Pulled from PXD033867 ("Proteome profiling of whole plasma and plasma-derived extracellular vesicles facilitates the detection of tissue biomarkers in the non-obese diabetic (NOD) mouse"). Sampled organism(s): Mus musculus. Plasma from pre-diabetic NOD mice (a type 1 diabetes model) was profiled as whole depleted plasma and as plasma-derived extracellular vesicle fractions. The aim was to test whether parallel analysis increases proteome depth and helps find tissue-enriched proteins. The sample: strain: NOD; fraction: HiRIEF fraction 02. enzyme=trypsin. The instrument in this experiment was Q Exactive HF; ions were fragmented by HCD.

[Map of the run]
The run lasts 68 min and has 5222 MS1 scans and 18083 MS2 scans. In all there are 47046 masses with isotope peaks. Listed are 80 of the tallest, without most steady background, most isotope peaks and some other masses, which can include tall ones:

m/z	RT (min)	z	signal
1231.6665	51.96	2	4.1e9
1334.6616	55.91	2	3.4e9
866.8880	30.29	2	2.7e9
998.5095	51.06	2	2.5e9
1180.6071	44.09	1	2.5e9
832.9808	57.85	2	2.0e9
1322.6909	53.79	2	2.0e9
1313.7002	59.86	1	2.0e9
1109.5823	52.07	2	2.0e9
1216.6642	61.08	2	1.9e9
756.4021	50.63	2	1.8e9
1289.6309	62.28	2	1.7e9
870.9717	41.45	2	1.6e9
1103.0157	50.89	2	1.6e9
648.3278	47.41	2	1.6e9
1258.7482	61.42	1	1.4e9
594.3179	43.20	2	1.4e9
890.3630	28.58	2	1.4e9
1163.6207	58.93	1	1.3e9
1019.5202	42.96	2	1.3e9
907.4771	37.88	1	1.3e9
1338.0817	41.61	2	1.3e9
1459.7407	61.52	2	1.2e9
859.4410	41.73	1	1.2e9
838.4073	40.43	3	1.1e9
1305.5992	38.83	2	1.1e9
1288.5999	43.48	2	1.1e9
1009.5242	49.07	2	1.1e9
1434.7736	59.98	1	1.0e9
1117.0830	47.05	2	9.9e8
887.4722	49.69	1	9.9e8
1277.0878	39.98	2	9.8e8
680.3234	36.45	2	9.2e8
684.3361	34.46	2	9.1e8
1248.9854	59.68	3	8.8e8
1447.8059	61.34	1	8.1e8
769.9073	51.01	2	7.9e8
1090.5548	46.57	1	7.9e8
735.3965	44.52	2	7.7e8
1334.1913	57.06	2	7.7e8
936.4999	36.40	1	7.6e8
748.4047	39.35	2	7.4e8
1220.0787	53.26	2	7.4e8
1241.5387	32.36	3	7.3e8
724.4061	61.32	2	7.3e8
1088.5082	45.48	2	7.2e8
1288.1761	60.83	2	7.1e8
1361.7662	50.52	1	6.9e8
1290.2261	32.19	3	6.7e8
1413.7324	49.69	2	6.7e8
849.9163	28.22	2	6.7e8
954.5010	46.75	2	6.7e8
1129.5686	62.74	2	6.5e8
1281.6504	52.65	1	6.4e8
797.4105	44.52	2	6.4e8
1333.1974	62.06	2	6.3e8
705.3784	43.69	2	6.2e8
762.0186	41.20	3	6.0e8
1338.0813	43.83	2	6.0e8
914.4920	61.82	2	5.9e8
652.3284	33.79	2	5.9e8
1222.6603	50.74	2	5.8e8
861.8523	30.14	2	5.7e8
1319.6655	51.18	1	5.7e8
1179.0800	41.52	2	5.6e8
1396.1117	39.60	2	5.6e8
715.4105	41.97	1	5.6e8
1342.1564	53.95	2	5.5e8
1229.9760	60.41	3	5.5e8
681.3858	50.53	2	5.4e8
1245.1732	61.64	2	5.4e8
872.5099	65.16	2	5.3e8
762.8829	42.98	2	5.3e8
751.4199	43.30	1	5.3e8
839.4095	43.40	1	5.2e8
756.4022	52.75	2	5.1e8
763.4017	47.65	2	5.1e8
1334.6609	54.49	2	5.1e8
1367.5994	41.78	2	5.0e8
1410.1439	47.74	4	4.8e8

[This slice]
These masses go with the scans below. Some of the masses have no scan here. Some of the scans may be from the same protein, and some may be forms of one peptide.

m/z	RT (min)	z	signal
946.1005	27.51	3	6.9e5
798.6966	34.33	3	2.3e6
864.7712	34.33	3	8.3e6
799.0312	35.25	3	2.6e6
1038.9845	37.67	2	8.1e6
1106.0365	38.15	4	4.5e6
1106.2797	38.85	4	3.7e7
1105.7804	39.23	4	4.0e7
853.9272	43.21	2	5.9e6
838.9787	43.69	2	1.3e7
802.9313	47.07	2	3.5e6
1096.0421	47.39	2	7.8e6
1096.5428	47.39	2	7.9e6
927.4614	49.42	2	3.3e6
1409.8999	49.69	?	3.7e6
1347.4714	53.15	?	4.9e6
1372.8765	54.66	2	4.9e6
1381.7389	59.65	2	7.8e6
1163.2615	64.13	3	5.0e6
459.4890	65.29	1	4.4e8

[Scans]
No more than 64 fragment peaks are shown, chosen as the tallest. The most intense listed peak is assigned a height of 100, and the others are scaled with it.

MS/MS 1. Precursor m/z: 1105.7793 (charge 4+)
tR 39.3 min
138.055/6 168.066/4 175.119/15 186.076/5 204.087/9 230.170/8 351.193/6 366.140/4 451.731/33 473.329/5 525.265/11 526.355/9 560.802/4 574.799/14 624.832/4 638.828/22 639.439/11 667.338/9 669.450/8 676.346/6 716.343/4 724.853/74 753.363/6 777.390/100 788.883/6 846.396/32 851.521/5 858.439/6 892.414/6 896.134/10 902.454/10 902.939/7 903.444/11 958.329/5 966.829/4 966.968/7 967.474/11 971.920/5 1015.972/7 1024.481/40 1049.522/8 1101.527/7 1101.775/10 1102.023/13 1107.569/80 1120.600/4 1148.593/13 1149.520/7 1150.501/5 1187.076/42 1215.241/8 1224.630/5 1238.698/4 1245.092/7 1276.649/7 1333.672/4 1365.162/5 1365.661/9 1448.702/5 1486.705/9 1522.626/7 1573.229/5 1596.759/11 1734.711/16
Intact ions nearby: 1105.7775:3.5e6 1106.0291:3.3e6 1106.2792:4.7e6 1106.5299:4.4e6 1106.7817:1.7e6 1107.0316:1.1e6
Top hit: [+229.1629]-ARENSDFVQGN[+0.9840]GADLQDPAK[+229.1629]IPDEEDQEDPYLNDR
Confidence: 0.99
Protein: Fibulin-1 (Fbln1, Q08879)
Fragment assignments:
777.390: y6
724.853: b11++
1187.076: y18++
1024.481: b17++
451.731: b6++
846.396: b14++
638.828: b9++
1734.711: y14
175.119: y1
574.799: b8++
1102.023: prec-NH3++++ iso2
1148.593: b8
525.265: b7++
903.444: b15++ iso1
639.439: int PAK[+229.1629]I
967.474: b16++ iso1
902.454: b6
896.134: b21+++
1101.775: prec-NH3++++ iso1
1486.705: y24++
1365.661: y21++ iso1
667.338: b10++
526.355: int PAK[+229.1629]
1049.522: b7
230.170: whole tag
1215.241: b29+++
902.939: b15++
966.968: b16++
1015.972: b17-NH3++
1276.649: b9
1522.626: y12
1149.520: y9
1101.527: prec-NH3++++
753.363: b12++
858.439: b20+++
892.414: y7
788.883: b13++
1448.702: b11
851.521: int PAK[+229.1629]IPD
1365.162: y21++
966.829: b23+++
1120.600: a8
1333.672: b10
716.343: b11-NH3++

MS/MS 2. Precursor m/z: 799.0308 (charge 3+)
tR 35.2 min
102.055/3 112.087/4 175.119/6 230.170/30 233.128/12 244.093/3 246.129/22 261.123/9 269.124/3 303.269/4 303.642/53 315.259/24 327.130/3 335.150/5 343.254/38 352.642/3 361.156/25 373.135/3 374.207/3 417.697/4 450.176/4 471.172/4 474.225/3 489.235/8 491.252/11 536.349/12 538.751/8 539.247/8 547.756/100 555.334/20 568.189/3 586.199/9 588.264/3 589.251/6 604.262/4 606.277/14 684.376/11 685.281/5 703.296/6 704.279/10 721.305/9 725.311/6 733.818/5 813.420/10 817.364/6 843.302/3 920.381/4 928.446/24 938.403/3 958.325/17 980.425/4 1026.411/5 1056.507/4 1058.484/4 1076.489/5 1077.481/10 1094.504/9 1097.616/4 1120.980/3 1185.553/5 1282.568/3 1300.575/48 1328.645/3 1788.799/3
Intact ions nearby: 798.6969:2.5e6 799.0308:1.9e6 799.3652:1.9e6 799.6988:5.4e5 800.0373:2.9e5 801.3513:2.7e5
Top hit: [+229.1629]-IPDEEDQEDPYLN[+0.9840]DRC[+57.0215]R isolated at M+1
Confidence: 0.90
Protein: Fibulin-1 (Fbln1, Q08879)
Fragment assignments:
547.756: y8++
303.642: y4++
1300.575: b9
343.254: b1
230.170: whole tag
361.156: y5++
315.259: a1
928.446: b6
246.129: y3++
555.334: b3
606.277: y4
233.128: int PY-CO
491.252: y3
684.376: b4
813.420: b5
1077.481: y8-NH3
704.279: y5-NH3
261.123: int PY
1094.504: y8
721.305: y5
586.199: int PDEED
538.751: y8-H2O++
489.235: int DPYL
539.247: y8-NH3++
175.119: y1
589.251: y4-NH3
725.311: y11-NH3++
817.364: y6-NH3
703.296: y5-H2O
1026.411: y16++
733.818: y11++
335.150: y2
1185.553: b8
1076.489: y8-H2O
980.425: y7-NH3
471.172: int PDEE
1056.507: b7
417.697: y6++
604.262: int PYLN[+0.9840]D
920.381: y14++
112.087: imm(R-NH3)
352.642: y5-NH3++
1788.799: b13
588.264: y4-H2O
373.135: int EDQ
374.207: int PYL
1282.568: b9-H2O
102.055: imm(E)
244.093: int DQ
474.225: y3-NH3

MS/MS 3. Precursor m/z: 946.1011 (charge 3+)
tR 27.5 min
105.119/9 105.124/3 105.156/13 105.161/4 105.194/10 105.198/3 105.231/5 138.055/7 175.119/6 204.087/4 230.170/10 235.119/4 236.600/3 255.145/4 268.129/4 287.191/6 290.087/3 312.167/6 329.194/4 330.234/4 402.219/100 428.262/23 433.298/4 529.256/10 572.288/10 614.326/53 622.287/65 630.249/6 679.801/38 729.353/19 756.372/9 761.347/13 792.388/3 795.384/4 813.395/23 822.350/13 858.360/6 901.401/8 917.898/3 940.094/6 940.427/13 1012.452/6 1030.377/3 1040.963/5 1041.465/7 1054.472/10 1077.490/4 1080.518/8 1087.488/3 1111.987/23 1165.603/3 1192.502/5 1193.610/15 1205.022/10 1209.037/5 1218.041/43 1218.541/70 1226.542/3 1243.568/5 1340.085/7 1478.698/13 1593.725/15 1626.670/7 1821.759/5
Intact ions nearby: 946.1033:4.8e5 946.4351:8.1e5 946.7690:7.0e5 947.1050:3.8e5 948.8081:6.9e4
Top hit: [+229.1629]-GDP[+15.9949]GPSGPP[+15.9949]GIP[+15.9949]GDDGERGDDGEVGPR
Confidence: 0.70
Protein: Collagen alpha-1(V) chain (Col5a1, O88207), if the peptide is right
Fragment assignments:
402.219: b2
1218.541: y25++ iso1
622.287: y12++
614.326: y6
1218.041: y25++
679.801: y13++
1111.987: b21++
428.262: y4
813.395: b7
729.353: y7
1593.725: b15
1193.610: b11
1478.698: b14
940.427: prec-NH3+++
822.350: y16++
572.288: b4
1054.472: b20++
230.170: whole tag
1205.022: b23++
529.256: y10++
756.372: b6
1080.518: b10
901.401: y9
1041.465: y21++ iso1
1626.670: y16-NH3
940.094: prec-H2O+++
1012.452: y20++
175.119: y1
312.167: y3-NH3
287.191: b1
1209.037: y25-H2O++
1243.568: y12
1040.963: y21++
795.384: b7-H2O
255.145: y2-NH3
329.194: y3
268.129: int P[+15.9949]GP
1165.603: a11
1226.542: y12-NH3

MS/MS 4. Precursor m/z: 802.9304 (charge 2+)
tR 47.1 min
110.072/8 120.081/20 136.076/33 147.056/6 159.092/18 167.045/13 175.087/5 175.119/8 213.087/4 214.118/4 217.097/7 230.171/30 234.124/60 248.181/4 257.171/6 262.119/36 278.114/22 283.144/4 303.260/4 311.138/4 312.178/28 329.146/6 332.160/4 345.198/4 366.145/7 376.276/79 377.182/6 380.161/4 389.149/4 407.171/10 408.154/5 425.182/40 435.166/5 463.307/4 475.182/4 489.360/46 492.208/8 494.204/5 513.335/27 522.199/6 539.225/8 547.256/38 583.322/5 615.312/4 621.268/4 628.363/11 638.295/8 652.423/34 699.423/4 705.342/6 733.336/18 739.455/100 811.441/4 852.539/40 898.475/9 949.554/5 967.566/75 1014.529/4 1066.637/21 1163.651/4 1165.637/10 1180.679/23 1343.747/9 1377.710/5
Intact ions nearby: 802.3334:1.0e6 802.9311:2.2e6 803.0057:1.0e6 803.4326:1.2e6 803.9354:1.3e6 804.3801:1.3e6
Top hit: NFYNVDISYLK[+229.1629]
Confidence: 0.99
Protein: Cathepsin B (Ctsb, P10605)
Fragment assignments:
739.455: y4
376.276: y1
967.566: y6
234.124: a2
489.360: y2
852.539: y5
425.182: b3
262.119: b2
652.423: y3
136.076: imm(Y)
230.171: whole tag
1180.679: y8
278.114: int YN
1066.637: y7
120.081: imm(F)
407.171: b3-H2O
1343.747: y9
492.208: int YNVD
539.225: b4
638.295: b5
377.182: int YNV
522.199: b4-NH3
329.146: int NVD
949.554: y6-H2O
408.154: b3-NH3
621.268: b5-NH3
214.118: int NV
311.138: int FY
1163.651: y8-NH3
283.144: int FY-CO

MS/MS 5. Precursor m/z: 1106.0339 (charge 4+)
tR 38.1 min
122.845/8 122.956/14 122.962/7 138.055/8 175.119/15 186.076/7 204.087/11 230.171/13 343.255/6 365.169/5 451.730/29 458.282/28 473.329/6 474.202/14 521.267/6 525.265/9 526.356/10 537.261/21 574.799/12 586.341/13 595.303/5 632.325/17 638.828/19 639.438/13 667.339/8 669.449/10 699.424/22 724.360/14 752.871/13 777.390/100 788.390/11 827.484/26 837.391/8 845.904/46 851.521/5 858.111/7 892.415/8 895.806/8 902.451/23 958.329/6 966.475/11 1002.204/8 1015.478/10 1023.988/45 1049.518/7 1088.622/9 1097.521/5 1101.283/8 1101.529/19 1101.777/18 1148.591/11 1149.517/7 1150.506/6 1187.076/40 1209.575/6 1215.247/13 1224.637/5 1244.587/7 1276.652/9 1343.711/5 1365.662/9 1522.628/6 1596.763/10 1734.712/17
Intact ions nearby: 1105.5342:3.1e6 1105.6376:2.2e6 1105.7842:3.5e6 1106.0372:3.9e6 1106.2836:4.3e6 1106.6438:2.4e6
Top hit: [+229.1629]-ARENSDFVQGNGADLQDPAK[+229.1629]IPDEEDQEDPYLNDR isolated at M+2
Confidence: 0.99
Protein: Fibulin-1 (Fbln1, Q08879)
Fragment assignments:
777.390: y6
845.904: b14++
1023.988: b17++
1187.076: y18++
451.730: b6++
902.451: b6
638.828: b9++
1101.529: prec-NH3++++ iso1
1101.777: prec-NH3++++ iso2
1734.712: y14
175.119: y1
724.360: b11++
639.438: int PAK[+229.1629]I
752.871: b12++
230.171: whole tag
574.799: b8++
966.475: b16++
1148.591: b8
788.390: b13++
526.356: int PAK[+229.1629]
1015.478: b17-NH3++
1276.652: b9
525.265: b7++
837.391: b14-NH3++
1101.283: prec-NH3++++
895.806: b21+++
667.339: b10++
892.415: y7
1049.518: b7
1149.517: y9
1244.587: y19++
858.111: b20+++
1522.628: y12
851.521: int PAK[+229.1629]IPD

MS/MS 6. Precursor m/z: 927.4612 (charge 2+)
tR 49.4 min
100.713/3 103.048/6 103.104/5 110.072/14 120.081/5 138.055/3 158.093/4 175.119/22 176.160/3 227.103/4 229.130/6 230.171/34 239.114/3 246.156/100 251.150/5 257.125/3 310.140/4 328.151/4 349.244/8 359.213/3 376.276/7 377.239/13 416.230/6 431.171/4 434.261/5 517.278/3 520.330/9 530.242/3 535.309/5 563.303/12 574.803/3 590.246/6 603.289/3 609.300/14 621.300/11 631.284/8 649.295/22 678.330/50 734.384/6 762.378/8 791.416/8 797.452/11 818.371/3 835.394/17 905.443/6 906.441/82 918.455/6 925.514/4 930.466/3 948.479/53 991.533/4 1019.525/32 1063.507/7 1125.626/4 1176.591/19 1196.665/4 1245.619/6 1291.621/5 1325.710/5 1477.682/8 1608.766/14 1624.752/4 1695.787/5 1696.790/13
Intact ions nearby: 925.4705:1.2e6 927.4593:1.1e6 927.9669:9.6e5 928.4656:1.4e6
Top hit: [+229.1629]-FGEDIDLPETFDAR
Confidence: 0.99
Protein: Cathepsin B (Ctsb, P10605)
Fragment assignments:
246.156: y2
906.441: b6
948.479: y8
678.330: b4
230.171: whole tag
1019.525: b7
175.119: y1
1176.591: y10
835.394: y7
1608.766: b12
609.300: y5
377.239: b1
563.303: b3
349.244: a1
791.416: b5
1477.682: y13
1063.507: y9
1245.619: b9
918.455: prec-H2O++
229.130: y2-NH3
590.246: int PETFD
434.261: b2
1291.621: y11
120.081: imm(F)
535.309: a3
158.093: y1-NH3
227.103: int PE
328.151: int PET
991.533: a7
310.140: int PET-H2O
818.371: y7-NH3
930.466: y8-H2O

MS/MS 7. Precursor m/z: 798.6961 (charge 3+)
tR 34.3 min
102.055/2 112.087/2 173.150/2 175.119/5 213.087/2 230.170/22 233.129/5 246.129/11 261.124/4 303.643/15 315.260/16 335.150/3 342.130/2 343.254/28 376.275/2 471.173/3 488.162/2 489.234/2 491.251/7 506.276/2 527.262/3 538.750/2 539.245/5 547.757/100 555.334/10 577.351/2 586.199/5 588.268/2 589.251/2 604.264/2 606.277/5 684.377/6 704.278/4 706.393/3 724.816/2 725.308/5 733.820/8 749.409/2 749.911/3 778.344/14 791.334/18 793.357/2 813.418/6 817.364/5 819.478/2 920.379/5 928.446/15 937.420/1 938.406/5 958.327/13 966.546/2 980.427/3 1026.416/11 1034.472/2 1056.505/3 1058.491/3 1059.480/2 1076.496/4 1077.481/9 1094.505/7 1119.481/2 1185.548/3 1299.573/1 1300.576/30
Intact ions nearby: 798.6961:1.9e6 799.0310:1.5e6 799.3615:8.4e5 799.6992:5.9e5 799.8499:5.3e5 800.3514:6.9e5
Top hit: [+229.1629]-IPDEEDQEDPYLN[+0.9840]DRC[+57.0215]R
Confidence: 0.99
Protein: Fibulin-1 (Fbln1, Q08879)
Fragment assignments:
547.757: y8++
1300.576: b9
343.254: b1
230.170: whole tag
791.334: y12++
315.260: a1
303.643: y4++
928.446: b6
1026.416: y16++
246.129: y3++
555.334: b3
1077.481: y8-NH3
733.820: y11++
1094.505: y8
491.251: y3
813.418: b5
684.377: b4
175.119: y1
920.379: y14++
606.277: y4
233.129: int PY-CO
586.199: int PDEED
817.364: y6-NH3
539.245: y8-NH3++
725.308: y11-NH3++
704.278: y5-NH3
261.124: int PY
1076.496: y8-H2O
1185.548: b8
335.150: y2
980.427: y7-NH3
471.173: int PDEE
1056.505: b7
604.264: int PYLN[+0.9840]D
589.251: y4-NH3
724.816: y11-H2O++
489.234: int DPYL
102.055: imm(E)
112.087: imm(R-NH3)
538.750: y8-H2O++
588.268: y4-H2O
213.087: int PD
342.130: int PDE
488.162: int DQED

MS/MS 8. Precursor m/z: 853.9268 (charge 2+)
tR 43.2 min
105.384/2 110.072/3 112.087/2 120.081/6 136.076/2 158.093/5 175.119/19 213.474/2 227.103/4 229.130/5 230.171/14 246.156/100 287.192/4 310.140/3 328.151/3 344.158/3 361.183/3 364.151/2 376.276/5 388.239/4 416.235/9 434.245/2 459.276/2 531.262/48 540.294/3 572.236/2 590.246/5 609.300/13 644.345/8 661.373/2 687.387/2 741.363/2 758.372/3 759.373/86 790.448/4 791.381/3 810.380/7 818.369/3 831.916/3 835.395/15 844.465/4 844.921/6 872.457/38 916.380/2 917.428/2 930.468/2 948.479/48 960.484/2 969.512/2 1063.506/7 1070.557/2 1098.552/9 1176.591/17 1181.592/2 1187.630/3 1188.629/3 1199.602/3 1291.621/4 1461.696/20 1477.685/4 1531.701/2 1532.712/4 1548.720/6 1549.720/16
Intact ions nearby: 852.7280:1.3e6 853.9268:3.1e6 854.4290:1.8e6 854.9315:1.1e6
Against scan 6, this peptide measures about 147.07 Da lighter. Recurring here: scan 6's y1, y2, y5, y7, y8, y9, y10 and y11. Shifted by that mass: that scan's b2 to 287.192 (b1 here), b3 to 416.235 (b2 here), b4 to 531.262 (b3 here), b5 to 644.345 (b4 here), b6 to 759.373 (b5 here).
Top hit: [+229.1629]-GEDIDLPETFDAR
Confidence: 0.99
Protein: Cathepsin B (Ctsb, P10605)
Fragment assignments:
246.156: y2
759.373: b5
948.479: y8
531.262: b3
872.457: b6
1461.696: b11
175.119: y1
1176.591: y10
835.395: y7
230.171: whole tag
609.300: y5
1098.552: b8
416.235: b2
644.345: b4
1063.506: y9
120.081: imm(F)
844.921: prec-H2O++
590.246: int PETFD
229.130: y2-NH3
158.093: y1-NH3
844.465: a6
388.239: a2
1291.621: y11
227.103: int PE
287.192: b1
310.140: int PET-H2O
818.369: y7-NH3
344.158: y3-NH3
328.151: int PET
361.183: y3
1199.602: b9
930.468: y8-H2O
1070.557: a8
112.087: imm(R-NH3)
364.151: int TFD
969.512: b7
741.363: b5-H2O
1181.592: b9-H2O

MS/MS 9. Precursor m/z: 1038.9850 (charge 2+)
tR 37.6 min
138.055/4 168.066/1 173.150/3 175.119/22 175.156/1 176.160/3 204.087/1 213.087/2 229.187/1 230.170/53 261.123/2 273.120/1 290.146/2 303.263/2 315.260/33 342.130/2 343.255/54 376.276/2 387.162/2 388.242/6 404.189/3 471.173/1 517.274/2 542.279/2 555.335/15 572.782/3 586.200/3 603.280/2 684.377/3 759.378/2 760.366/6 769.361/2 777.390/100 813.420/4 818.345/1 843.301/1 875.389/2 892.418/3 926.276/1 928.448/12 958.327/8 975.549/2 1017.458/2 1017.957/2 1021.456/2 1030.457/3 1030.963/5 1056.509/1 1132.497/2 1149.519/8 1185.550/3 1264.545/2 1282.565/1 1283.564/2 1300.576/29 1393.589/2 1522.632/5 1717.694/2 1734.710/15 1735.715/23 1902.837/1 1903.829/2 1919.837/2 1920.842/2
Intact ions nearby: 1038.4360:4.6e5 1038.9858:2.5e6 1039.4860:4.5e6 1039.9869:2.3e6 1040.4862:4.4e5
Against scan 7, this peptide measures about 317.11 Da lighter. The peaks in common include scan 7's b3, b4, b5, b6, b7, b8, b9 and y1. Moved by the same mass: scan 7's y8 to 777.390 (y6 here).
Top hit: [+229.1629]-IPDEEDQEDPYLNDR
Confidence: 0.99
Protein: Fibulin-1 (Fbln1, Q08879)
Fragment assignments:
777.390: y6
343.255: b1
230.170: whole tag
315.260: a1
1300.576: b9
1735.715: y14 iso1
175.119: y1
1734.710: y14
555.335: b3
928.448: b6
1149.519: y9
760.366: y6-NH3
1522.632: y12
813.420: b5
892.418: y7
404.189: y3
586.200: int PDEED
684.377: b4
1185.550: b8
387.162: y3-NH3
1264.545: y10
261.123: int PY
1903.829: b14 iso1
1132.497: y9-NH3
759.378: y6-H2O
603.280: int PYLND
517.274: y4
213.087: int PD
290.146: y2
1717.694: y14-NH3
342.130: int PDE
1283.564: b9-H2O iso1
1021.456: y8
1393.589: y11
875.389: y7-NH3
1056.509: b7
273.120: y2-NH3
471.173: int PDEE
1282.565: b9-H2O
1902.837: b14

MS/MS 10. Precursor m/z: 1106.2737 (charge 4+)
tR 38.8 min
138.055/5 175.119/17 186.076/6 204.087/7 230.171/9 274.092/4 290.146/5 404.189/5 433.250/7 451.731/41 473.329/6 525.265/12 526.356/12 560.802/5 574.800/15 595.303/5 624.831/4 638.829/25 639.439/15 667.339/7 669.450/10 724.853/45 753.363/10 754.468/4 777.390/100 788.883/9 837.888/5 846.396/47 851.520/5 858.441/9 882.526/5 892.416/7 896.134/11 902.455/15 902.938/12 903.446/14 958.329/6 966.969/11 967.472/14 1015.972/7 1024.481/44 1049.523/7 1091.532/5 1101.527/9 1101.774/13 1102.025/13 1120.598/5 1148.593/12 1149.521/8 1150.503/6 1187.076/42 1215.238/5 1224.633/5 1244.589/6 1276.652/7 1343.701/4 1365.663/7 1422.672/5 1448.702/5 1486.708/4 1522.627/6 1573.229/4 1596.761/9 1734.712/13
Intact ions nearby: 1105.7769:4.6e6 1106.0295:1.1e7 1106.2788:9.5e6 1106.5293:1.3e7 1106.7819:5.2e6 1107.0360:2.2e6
Top hit: [+229.1629]-ARENSDFVQGN[+0.9840]GADLQDPAK[+229.1629]IPDEEDQEDPYLNDR isolated at M+2
Confidence: 0.90
Protein: Fibulin-1 (Fbln1, Q08879)
Fragment assignments:
777.390: y6
846.396: b14++
724.853: b11++
1024.481: b17++
1187.076: y18++
451.731: b6++
638.829: b9++
175.119: y1
574.800: b8++
902.455: b6
639.439: int PAK[+229.1629]I
967.472: b16++ iso1
903.446: b15++ iso1
1734.712: y14
1102.025: prec-NH3++++ iso2
1101.774: prec-NH3++++ iso1
1148.593: b8
525.265: b7++
526.356: int PAK[+229.1629]
902.938: b15++
966.969: b16++
896.134: b21+++
753.363: b12++
788.883: b13++
1101.527: prec-NH3++++
858.441: b20+++
230.171: whole tag
1149.521: y9
1015.972: b17-NH3++
1049.523: b7
892.416: y7
1276.652: b9
667.339: b10++
1244.589: y19++
1522.627: y12
290.146: y2
851.520: int PAK[+229.1629]IPD
837.888: b14-NH3++
1422.672: y22++
1120.598: a8
1448.702: b11
404.189: y3
1215.238: b29+++
1343.701: b21++
1486.708: y24++

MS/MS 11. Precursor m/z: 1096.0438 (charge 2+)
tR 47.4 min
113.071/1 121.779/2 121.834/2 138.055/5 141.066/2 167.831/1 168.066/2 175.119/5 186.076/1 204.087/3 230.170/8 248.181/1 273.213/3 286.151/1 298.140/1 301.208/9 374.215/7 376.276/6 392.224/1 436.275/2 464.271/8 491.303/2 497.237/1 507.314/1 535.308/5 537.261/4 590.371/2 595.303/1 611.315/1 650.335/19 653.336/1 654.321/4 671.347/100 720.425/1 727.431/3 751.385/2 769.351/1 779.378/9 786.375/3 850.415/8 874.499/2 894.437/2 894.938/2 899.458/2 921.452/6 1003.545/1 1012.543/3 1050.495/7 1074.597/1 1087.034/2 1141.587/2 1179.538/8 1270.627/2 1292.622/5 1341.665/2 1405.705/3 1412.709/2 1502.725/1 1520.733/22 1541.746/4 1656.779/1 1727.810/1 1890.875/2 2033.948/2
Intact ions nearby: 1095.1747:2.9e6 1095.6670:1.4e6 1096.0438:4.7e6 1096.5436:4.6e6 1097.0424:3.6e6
Top hit: [+229.1629]-AYADEAAEELLDPAEAQR
Confidence: 0.99
Protein: Plexin-D1 (Plxnd1, Q3UH93)
Fragment assignments:
671.347: y6
1520.733: b12
650.335: b4
779.378: b5
301.208: b1
1179.538: b9
230.170: whole tag
850.415: b6
464.271: b2
374.215: y3
1050.495: b8
921.452: b7
1292.622: b10
175.119: y1
535.308: b3
1541.746: y14
654.321: y6-NH3
273.213: a1
1012.543: y9
1405.705: b11
786.375: y7
1341.665: y12
1412.709: y13
1141.587: y10
436.275: a2
1087.034: prec-H2O++
899.458: y8
1270.627: y11
1890.875: y17
751.385: a5
1656.779: y15
653.336: y6-H2O
507.314: a3
298.140: int PAE
1727.810: y16
1502.725: b12-H2O
497.237: int PAEAQ
286.151: y2-NH3
769.351: y7-NH3

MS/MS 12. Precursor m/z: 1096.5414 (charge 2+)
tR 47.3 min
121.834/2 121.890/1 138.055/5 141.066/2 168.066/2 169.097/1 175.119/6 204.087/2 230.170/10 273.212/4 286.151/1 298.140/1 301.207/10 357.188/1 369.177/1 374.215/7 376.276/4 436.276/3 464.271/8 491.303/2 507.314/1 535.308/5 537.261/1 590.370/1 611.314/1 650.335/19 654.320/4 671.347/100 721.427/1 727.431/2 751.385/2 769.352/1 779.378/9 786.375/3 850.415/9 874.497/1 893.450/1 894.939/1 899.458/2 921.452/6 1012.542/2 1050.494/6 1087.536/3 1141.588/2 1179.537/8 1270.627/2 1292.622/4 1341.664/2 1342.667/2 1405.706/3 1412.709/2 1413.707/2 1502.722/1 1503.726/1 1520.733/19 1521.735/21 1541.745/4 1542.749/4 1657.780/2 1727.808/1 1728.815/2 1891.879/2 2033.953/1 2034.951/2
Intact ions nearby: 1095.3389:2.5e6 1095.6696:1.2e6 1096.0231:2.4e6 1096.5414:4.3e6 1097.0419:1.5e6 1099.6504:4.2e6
Top hit: [+229.1629]-AYADEAAEELLDPAEAQR isolated at M+1
Confidence: 0.99
Protein: Plexin-D1 (Plxnd1, Q3UH93)
Fragment assignments:
671.347: y6
1521.735: b12 iso1
650.335: b4
1520.733: b12
230.170: whole tag
301.207: b1
779.378: b5
850.415: b6
464.271: b2
1179.537: b9
374.215: y3
1050.494: b8
921.452: b7
175.119: y1
535.308: b3
1292.622: b10
654.320: y6-NH3
273.212: a1
1542.749: y14 iso1
1541.745: y14
1405.706: b11
786.375: y7
1087.536: prec-NH3++
436.276: a2
1413.707: y13 iso1
1012.542: y9
1412.709: y13
1141.588: y10
1342.667: y12 iso1
1341.664: y12
1728.815: y16 iso1
751.385: a5
1270.627: y11
899.458: y8
298.140: int PAE
507.314: a3
1727.808: y16
286.151: y2-NH3
369.177: int PAEA
1503.726: b12-H2O iso1
769.352: y7-NH3
1502.722: b12-H2O
169.097: int PA
357.188: y3-NH3

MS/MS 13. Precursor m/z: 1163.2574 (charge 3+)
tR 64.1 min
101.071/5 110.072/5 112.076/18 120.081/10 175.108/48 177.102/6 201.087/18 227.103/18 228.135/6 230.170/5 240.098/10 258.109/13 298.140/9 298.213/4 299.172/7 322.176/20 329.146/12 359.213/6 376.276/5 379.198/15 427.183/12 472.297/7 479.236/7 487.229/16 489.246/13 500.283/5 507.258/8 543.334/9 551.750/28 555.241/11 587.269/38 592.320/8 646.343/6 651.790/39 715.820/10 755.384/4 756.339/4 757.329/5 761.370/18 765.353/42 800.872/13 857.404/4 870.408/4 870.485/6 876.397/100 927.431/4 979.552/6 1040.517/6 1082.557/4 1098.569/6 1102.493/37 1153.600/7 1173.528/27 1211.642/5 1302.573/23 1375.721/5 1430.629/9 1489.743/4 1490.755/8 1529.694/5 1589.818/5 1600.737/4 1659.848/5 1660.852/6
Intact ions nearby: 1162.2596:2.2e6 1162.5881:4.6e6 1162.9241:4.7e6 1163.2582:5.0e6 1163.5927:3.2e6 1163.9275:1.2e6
Top hit: unidentified

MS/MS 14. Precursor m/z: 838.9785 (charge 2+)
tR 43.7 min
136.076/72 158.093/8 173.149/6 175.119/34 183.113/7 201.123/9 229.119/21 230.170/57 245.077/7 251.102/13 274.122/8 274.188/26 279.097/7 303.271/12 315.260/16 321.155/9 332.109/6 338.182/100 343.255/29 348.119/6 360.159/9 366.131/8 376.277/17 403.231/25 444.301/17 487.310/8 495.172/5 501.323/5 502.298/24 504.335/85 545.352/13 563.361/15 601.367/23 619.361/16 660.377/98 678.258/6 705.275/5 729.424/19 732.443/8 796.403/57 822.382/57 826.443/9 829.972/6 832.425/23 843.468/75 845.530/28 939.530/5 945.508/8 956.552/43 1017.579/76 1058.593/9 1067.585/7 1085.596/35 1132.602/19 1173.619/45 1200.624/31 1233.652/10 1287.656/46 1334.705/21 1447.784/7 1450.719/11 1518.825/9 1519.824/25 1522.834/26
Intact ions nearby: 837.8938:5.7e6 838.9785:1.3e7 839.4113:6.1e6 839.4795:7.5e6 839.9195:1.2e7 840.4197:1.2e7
Top hit: [+229.1629]-LTTN[+0.9840]GDLLDQK[+229.1629]
Confidence: 0.99
Protein: Growth hormone receptor (Ghr, P16882)
Fragment assignments:
660.377: b4
504.335: y2
1017.579: y7
230.170: whole tag
1173.619: b9
343.255: b1
845.530: y5
832.425: b6
1334.705: y10
1132.602: y8
376.277: y1
444.301: b2
619.361: y3
315.260: a1
545.352: b3
1233.652: y9
1058.593: b8
945.508: b7
487.310: y2-NH3
732.443: y4
829.972: prec-H2O++

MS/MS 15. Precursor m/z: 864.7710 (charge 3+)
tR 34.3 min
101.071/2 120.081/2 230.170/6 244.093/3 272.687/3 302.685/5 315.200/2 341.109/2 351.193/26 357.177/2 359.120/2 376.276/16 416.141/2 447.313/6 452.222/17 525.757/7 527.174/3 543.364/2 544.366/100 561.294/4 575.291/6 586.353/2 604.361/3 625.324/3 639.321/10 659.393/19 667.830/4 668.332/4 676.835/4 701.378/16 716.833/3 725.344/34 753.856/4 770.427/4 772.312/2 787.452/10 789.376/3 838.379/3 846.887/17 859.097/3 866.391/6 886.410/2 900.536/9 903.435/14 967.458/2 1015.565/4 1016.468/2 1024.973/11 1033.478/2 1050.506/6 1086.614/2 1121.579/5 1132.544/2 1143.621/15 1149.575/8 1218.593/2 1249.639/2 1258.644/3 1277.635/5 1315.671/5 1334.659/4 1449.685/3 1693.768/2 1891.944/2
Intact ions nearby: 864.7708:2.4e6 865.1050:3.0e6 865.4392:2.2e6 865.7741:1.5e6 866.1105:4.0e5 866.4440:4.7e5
Top hit: [+229.1629]-AREN[+0.9840]SDFVQGN[+0.9840]GADLQDPAK[+229.1629]
Confidence: 0.99
Protein: Fibulin-1 (Fbln1, Q08879)
Fragment assignments:
544.366: y3
725.344: b11++
351.193: b4++
659.393: y4
846.887: b14++
452.222: b6++
701.378: b4
376.276: y1
1143.621: y9
903.435: b6
1024.973: b17++
787.452: y5
639.321: b9++
900.536: y6
1149.575: b8
525.757: b7++
447.313: y2
230.170: whole tag
575.291: b8++
1050.506: b7
1277.635: b9
1121.579: a8
1315.671: y11
1015.565: y7
753.856: b12++
668.332: b10++ iso1
667.830: b10++
770.427: y5-NH3
1334.659: b10
272.687: y3++
1449.685: b11
838.379: b14-NH3++
1258.644: y10
716.833: b11-NH3++
859.097: prec-NH3+++
789.376: b13++
244.093: int QD
101.071: imm(Q)
886.410: b6-NH3
1033.478: b7-NH3
357.177: int DLQ
967.458: b16++
1132.544: b8-NH3
1249.639: a9
1016.468: b17-NH3++
120.081: imm(F)
359.120: int N[+0.9840]GAD
586.353: b3

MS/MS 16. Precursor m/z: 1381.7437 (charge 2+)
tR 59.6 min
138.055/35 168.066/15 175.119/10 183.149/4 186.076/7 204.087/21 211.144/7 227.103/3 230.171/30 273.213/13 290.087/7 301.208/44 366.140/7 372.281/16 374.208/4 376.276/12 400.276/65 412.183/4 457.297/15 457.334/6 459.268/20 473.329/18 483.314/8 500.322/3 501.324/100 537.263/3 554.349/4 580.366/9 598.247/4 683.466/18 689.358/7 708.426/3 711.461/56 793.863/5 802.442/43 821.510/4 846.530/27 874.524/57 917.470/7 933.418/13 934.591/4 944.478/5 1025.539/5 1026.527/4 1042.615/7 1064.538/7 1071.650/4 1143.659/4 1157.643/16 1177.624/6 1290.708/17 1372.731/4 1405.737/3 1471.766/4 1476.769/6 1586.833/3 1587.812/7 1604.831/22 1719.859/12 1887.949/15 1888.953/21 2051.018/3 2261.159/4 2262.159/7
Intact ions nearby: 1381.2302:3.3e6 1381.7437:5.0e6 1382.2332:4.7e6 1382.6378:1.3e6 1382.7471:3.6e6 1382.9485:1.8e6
Top hit: [+229.1629]-AVTPLYPAN[+0.9840]QADIIFDITEGNLR isolated at M+1
Confidence: 0.90
Protein: Fibulin-1 (Fbln1, Q08879)
Fragment assignments:
501.324: b3
400.276: b2
874.524: b6
711.461: b5
301.208: b1
802.442: y7
230.171: whole tag
846.530: a6
1604.831: y14
1888.953: y17 iso1
459.268: y4
683.466: a5
473.329: a3
1290.708: y11
372.281: a2
1157.643: b9
1887.949: y17
273.213: a1
1719.859: y15
175.119: y1
580.366: b4-H2O
483.314: b3-H2O
1064.538: y9
1587.812: y14-NH3
689.358: y6
2262.159: y20 iso1
211.144: int PL
917.470: y8
1042.615: b8
1177.624: y10
1476.769: y13
944.478: y17++
598.247: int PAN[+0.9840]QAD
183.149: int PL-CO
374.208: int PLY
1372.731: prec-NH3++
412.183: int PAN[+0.9840]Q
2261.159: y20
1471.766: b12
1405.737: y12
1586.833: y14-H2O
2051.018: y18

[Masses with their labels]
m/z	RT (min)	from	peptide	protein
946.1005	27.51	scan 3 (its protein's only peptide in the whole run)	[+229.1629]-GDP[+15.9949]GPSGPP[+15.9949]GIP[+15.9949]GDDGERGDDGEVGPR (uncertain)	Col5a1, if the peptide is right (rests on one peptide)
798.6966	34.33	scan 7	[+229.1629]-IPDEEDQEDPYLN[+0.9840]DRC[+57.0215]R	Fbln1
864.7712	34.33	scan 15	[+229.1629]-AREN[+0.9840]SDFVQGN[+0.9840]GADLQDPAK[+229.1629]	Fbln1
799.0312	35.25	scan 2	[+229.1629]-IPDEEDQEDPYLN[+0.9840]DRC[+57.0215]R isolated at M+1	Fbln1
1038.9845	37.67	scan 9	[+229.1629]-IPDEEDQEDPYLNDR	Fbln1
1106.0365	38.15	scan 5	[+229.1629]-ARENSDFVQGNGADLQDPAK[+229.1629]IPDEEDQEDPYLNDR isolated at M+2	Fbln1
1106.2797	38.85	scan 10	[+229.1629]-ARENSDFVQGN[+0.9840]GADLQDPAK[+229.1629]IPDEEDQEDPYLNDR isolated at M+2	Fbln1
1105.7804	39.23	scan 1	[+229.1629]-ARENSDFVQGN[+0.9840]GADLQDPAK[+229.1629]IPDEEDQEDPYLNDR	Fbln1
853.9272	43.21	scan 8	[+229.1629]-GEDIDLPETFDAR	Ctsb
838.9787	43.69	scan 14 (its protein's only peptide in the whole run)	[+229.1629]-LTTN[+0.9840]GDLLDQK[+229.1629]	Ghr (rests on one peptide)
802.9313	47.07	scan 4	NFYNVDISYLK[+229.1629]	Ctsb
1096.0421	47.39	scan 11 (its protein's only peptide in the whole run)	[+229.1629]-AYADEAAEELLDPAEAQR	Plxnd1 (rests on one peptide)
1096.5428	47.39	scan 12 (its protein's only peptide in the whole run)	[+229.1629]-AYADEAAEELLDPAEAQR isolated at M+1	Plxnd1 (rests on one peptide)
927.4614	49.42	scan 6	[+229.1629]-FGEDIDLPETFDAR	Ctsb
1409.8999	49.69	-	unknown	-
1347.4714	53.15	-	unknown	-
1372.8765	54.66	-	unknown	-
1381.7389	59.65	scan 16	[+229.1629]-AVTPLYPAN[+0.9840]QADIIFDITEGNLR isolated at M+1	Fbln1
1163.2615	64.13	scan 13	unknown	-
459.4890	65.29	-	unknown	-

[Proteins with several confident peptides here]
- Scans 1, 2, 5, 7, 9, 10, 15 and 16: 5 peptides of Fibulin-1 (Fbln1, Q08879). These scans cover residues 147-183 and 622-644 of its 705 residues.
- Scans 4, 6 and 8: 3 peptides of Cathepsin B (Ctsb, P10605). These scans cover residues 46-56 and 74-87 of its 339 residues.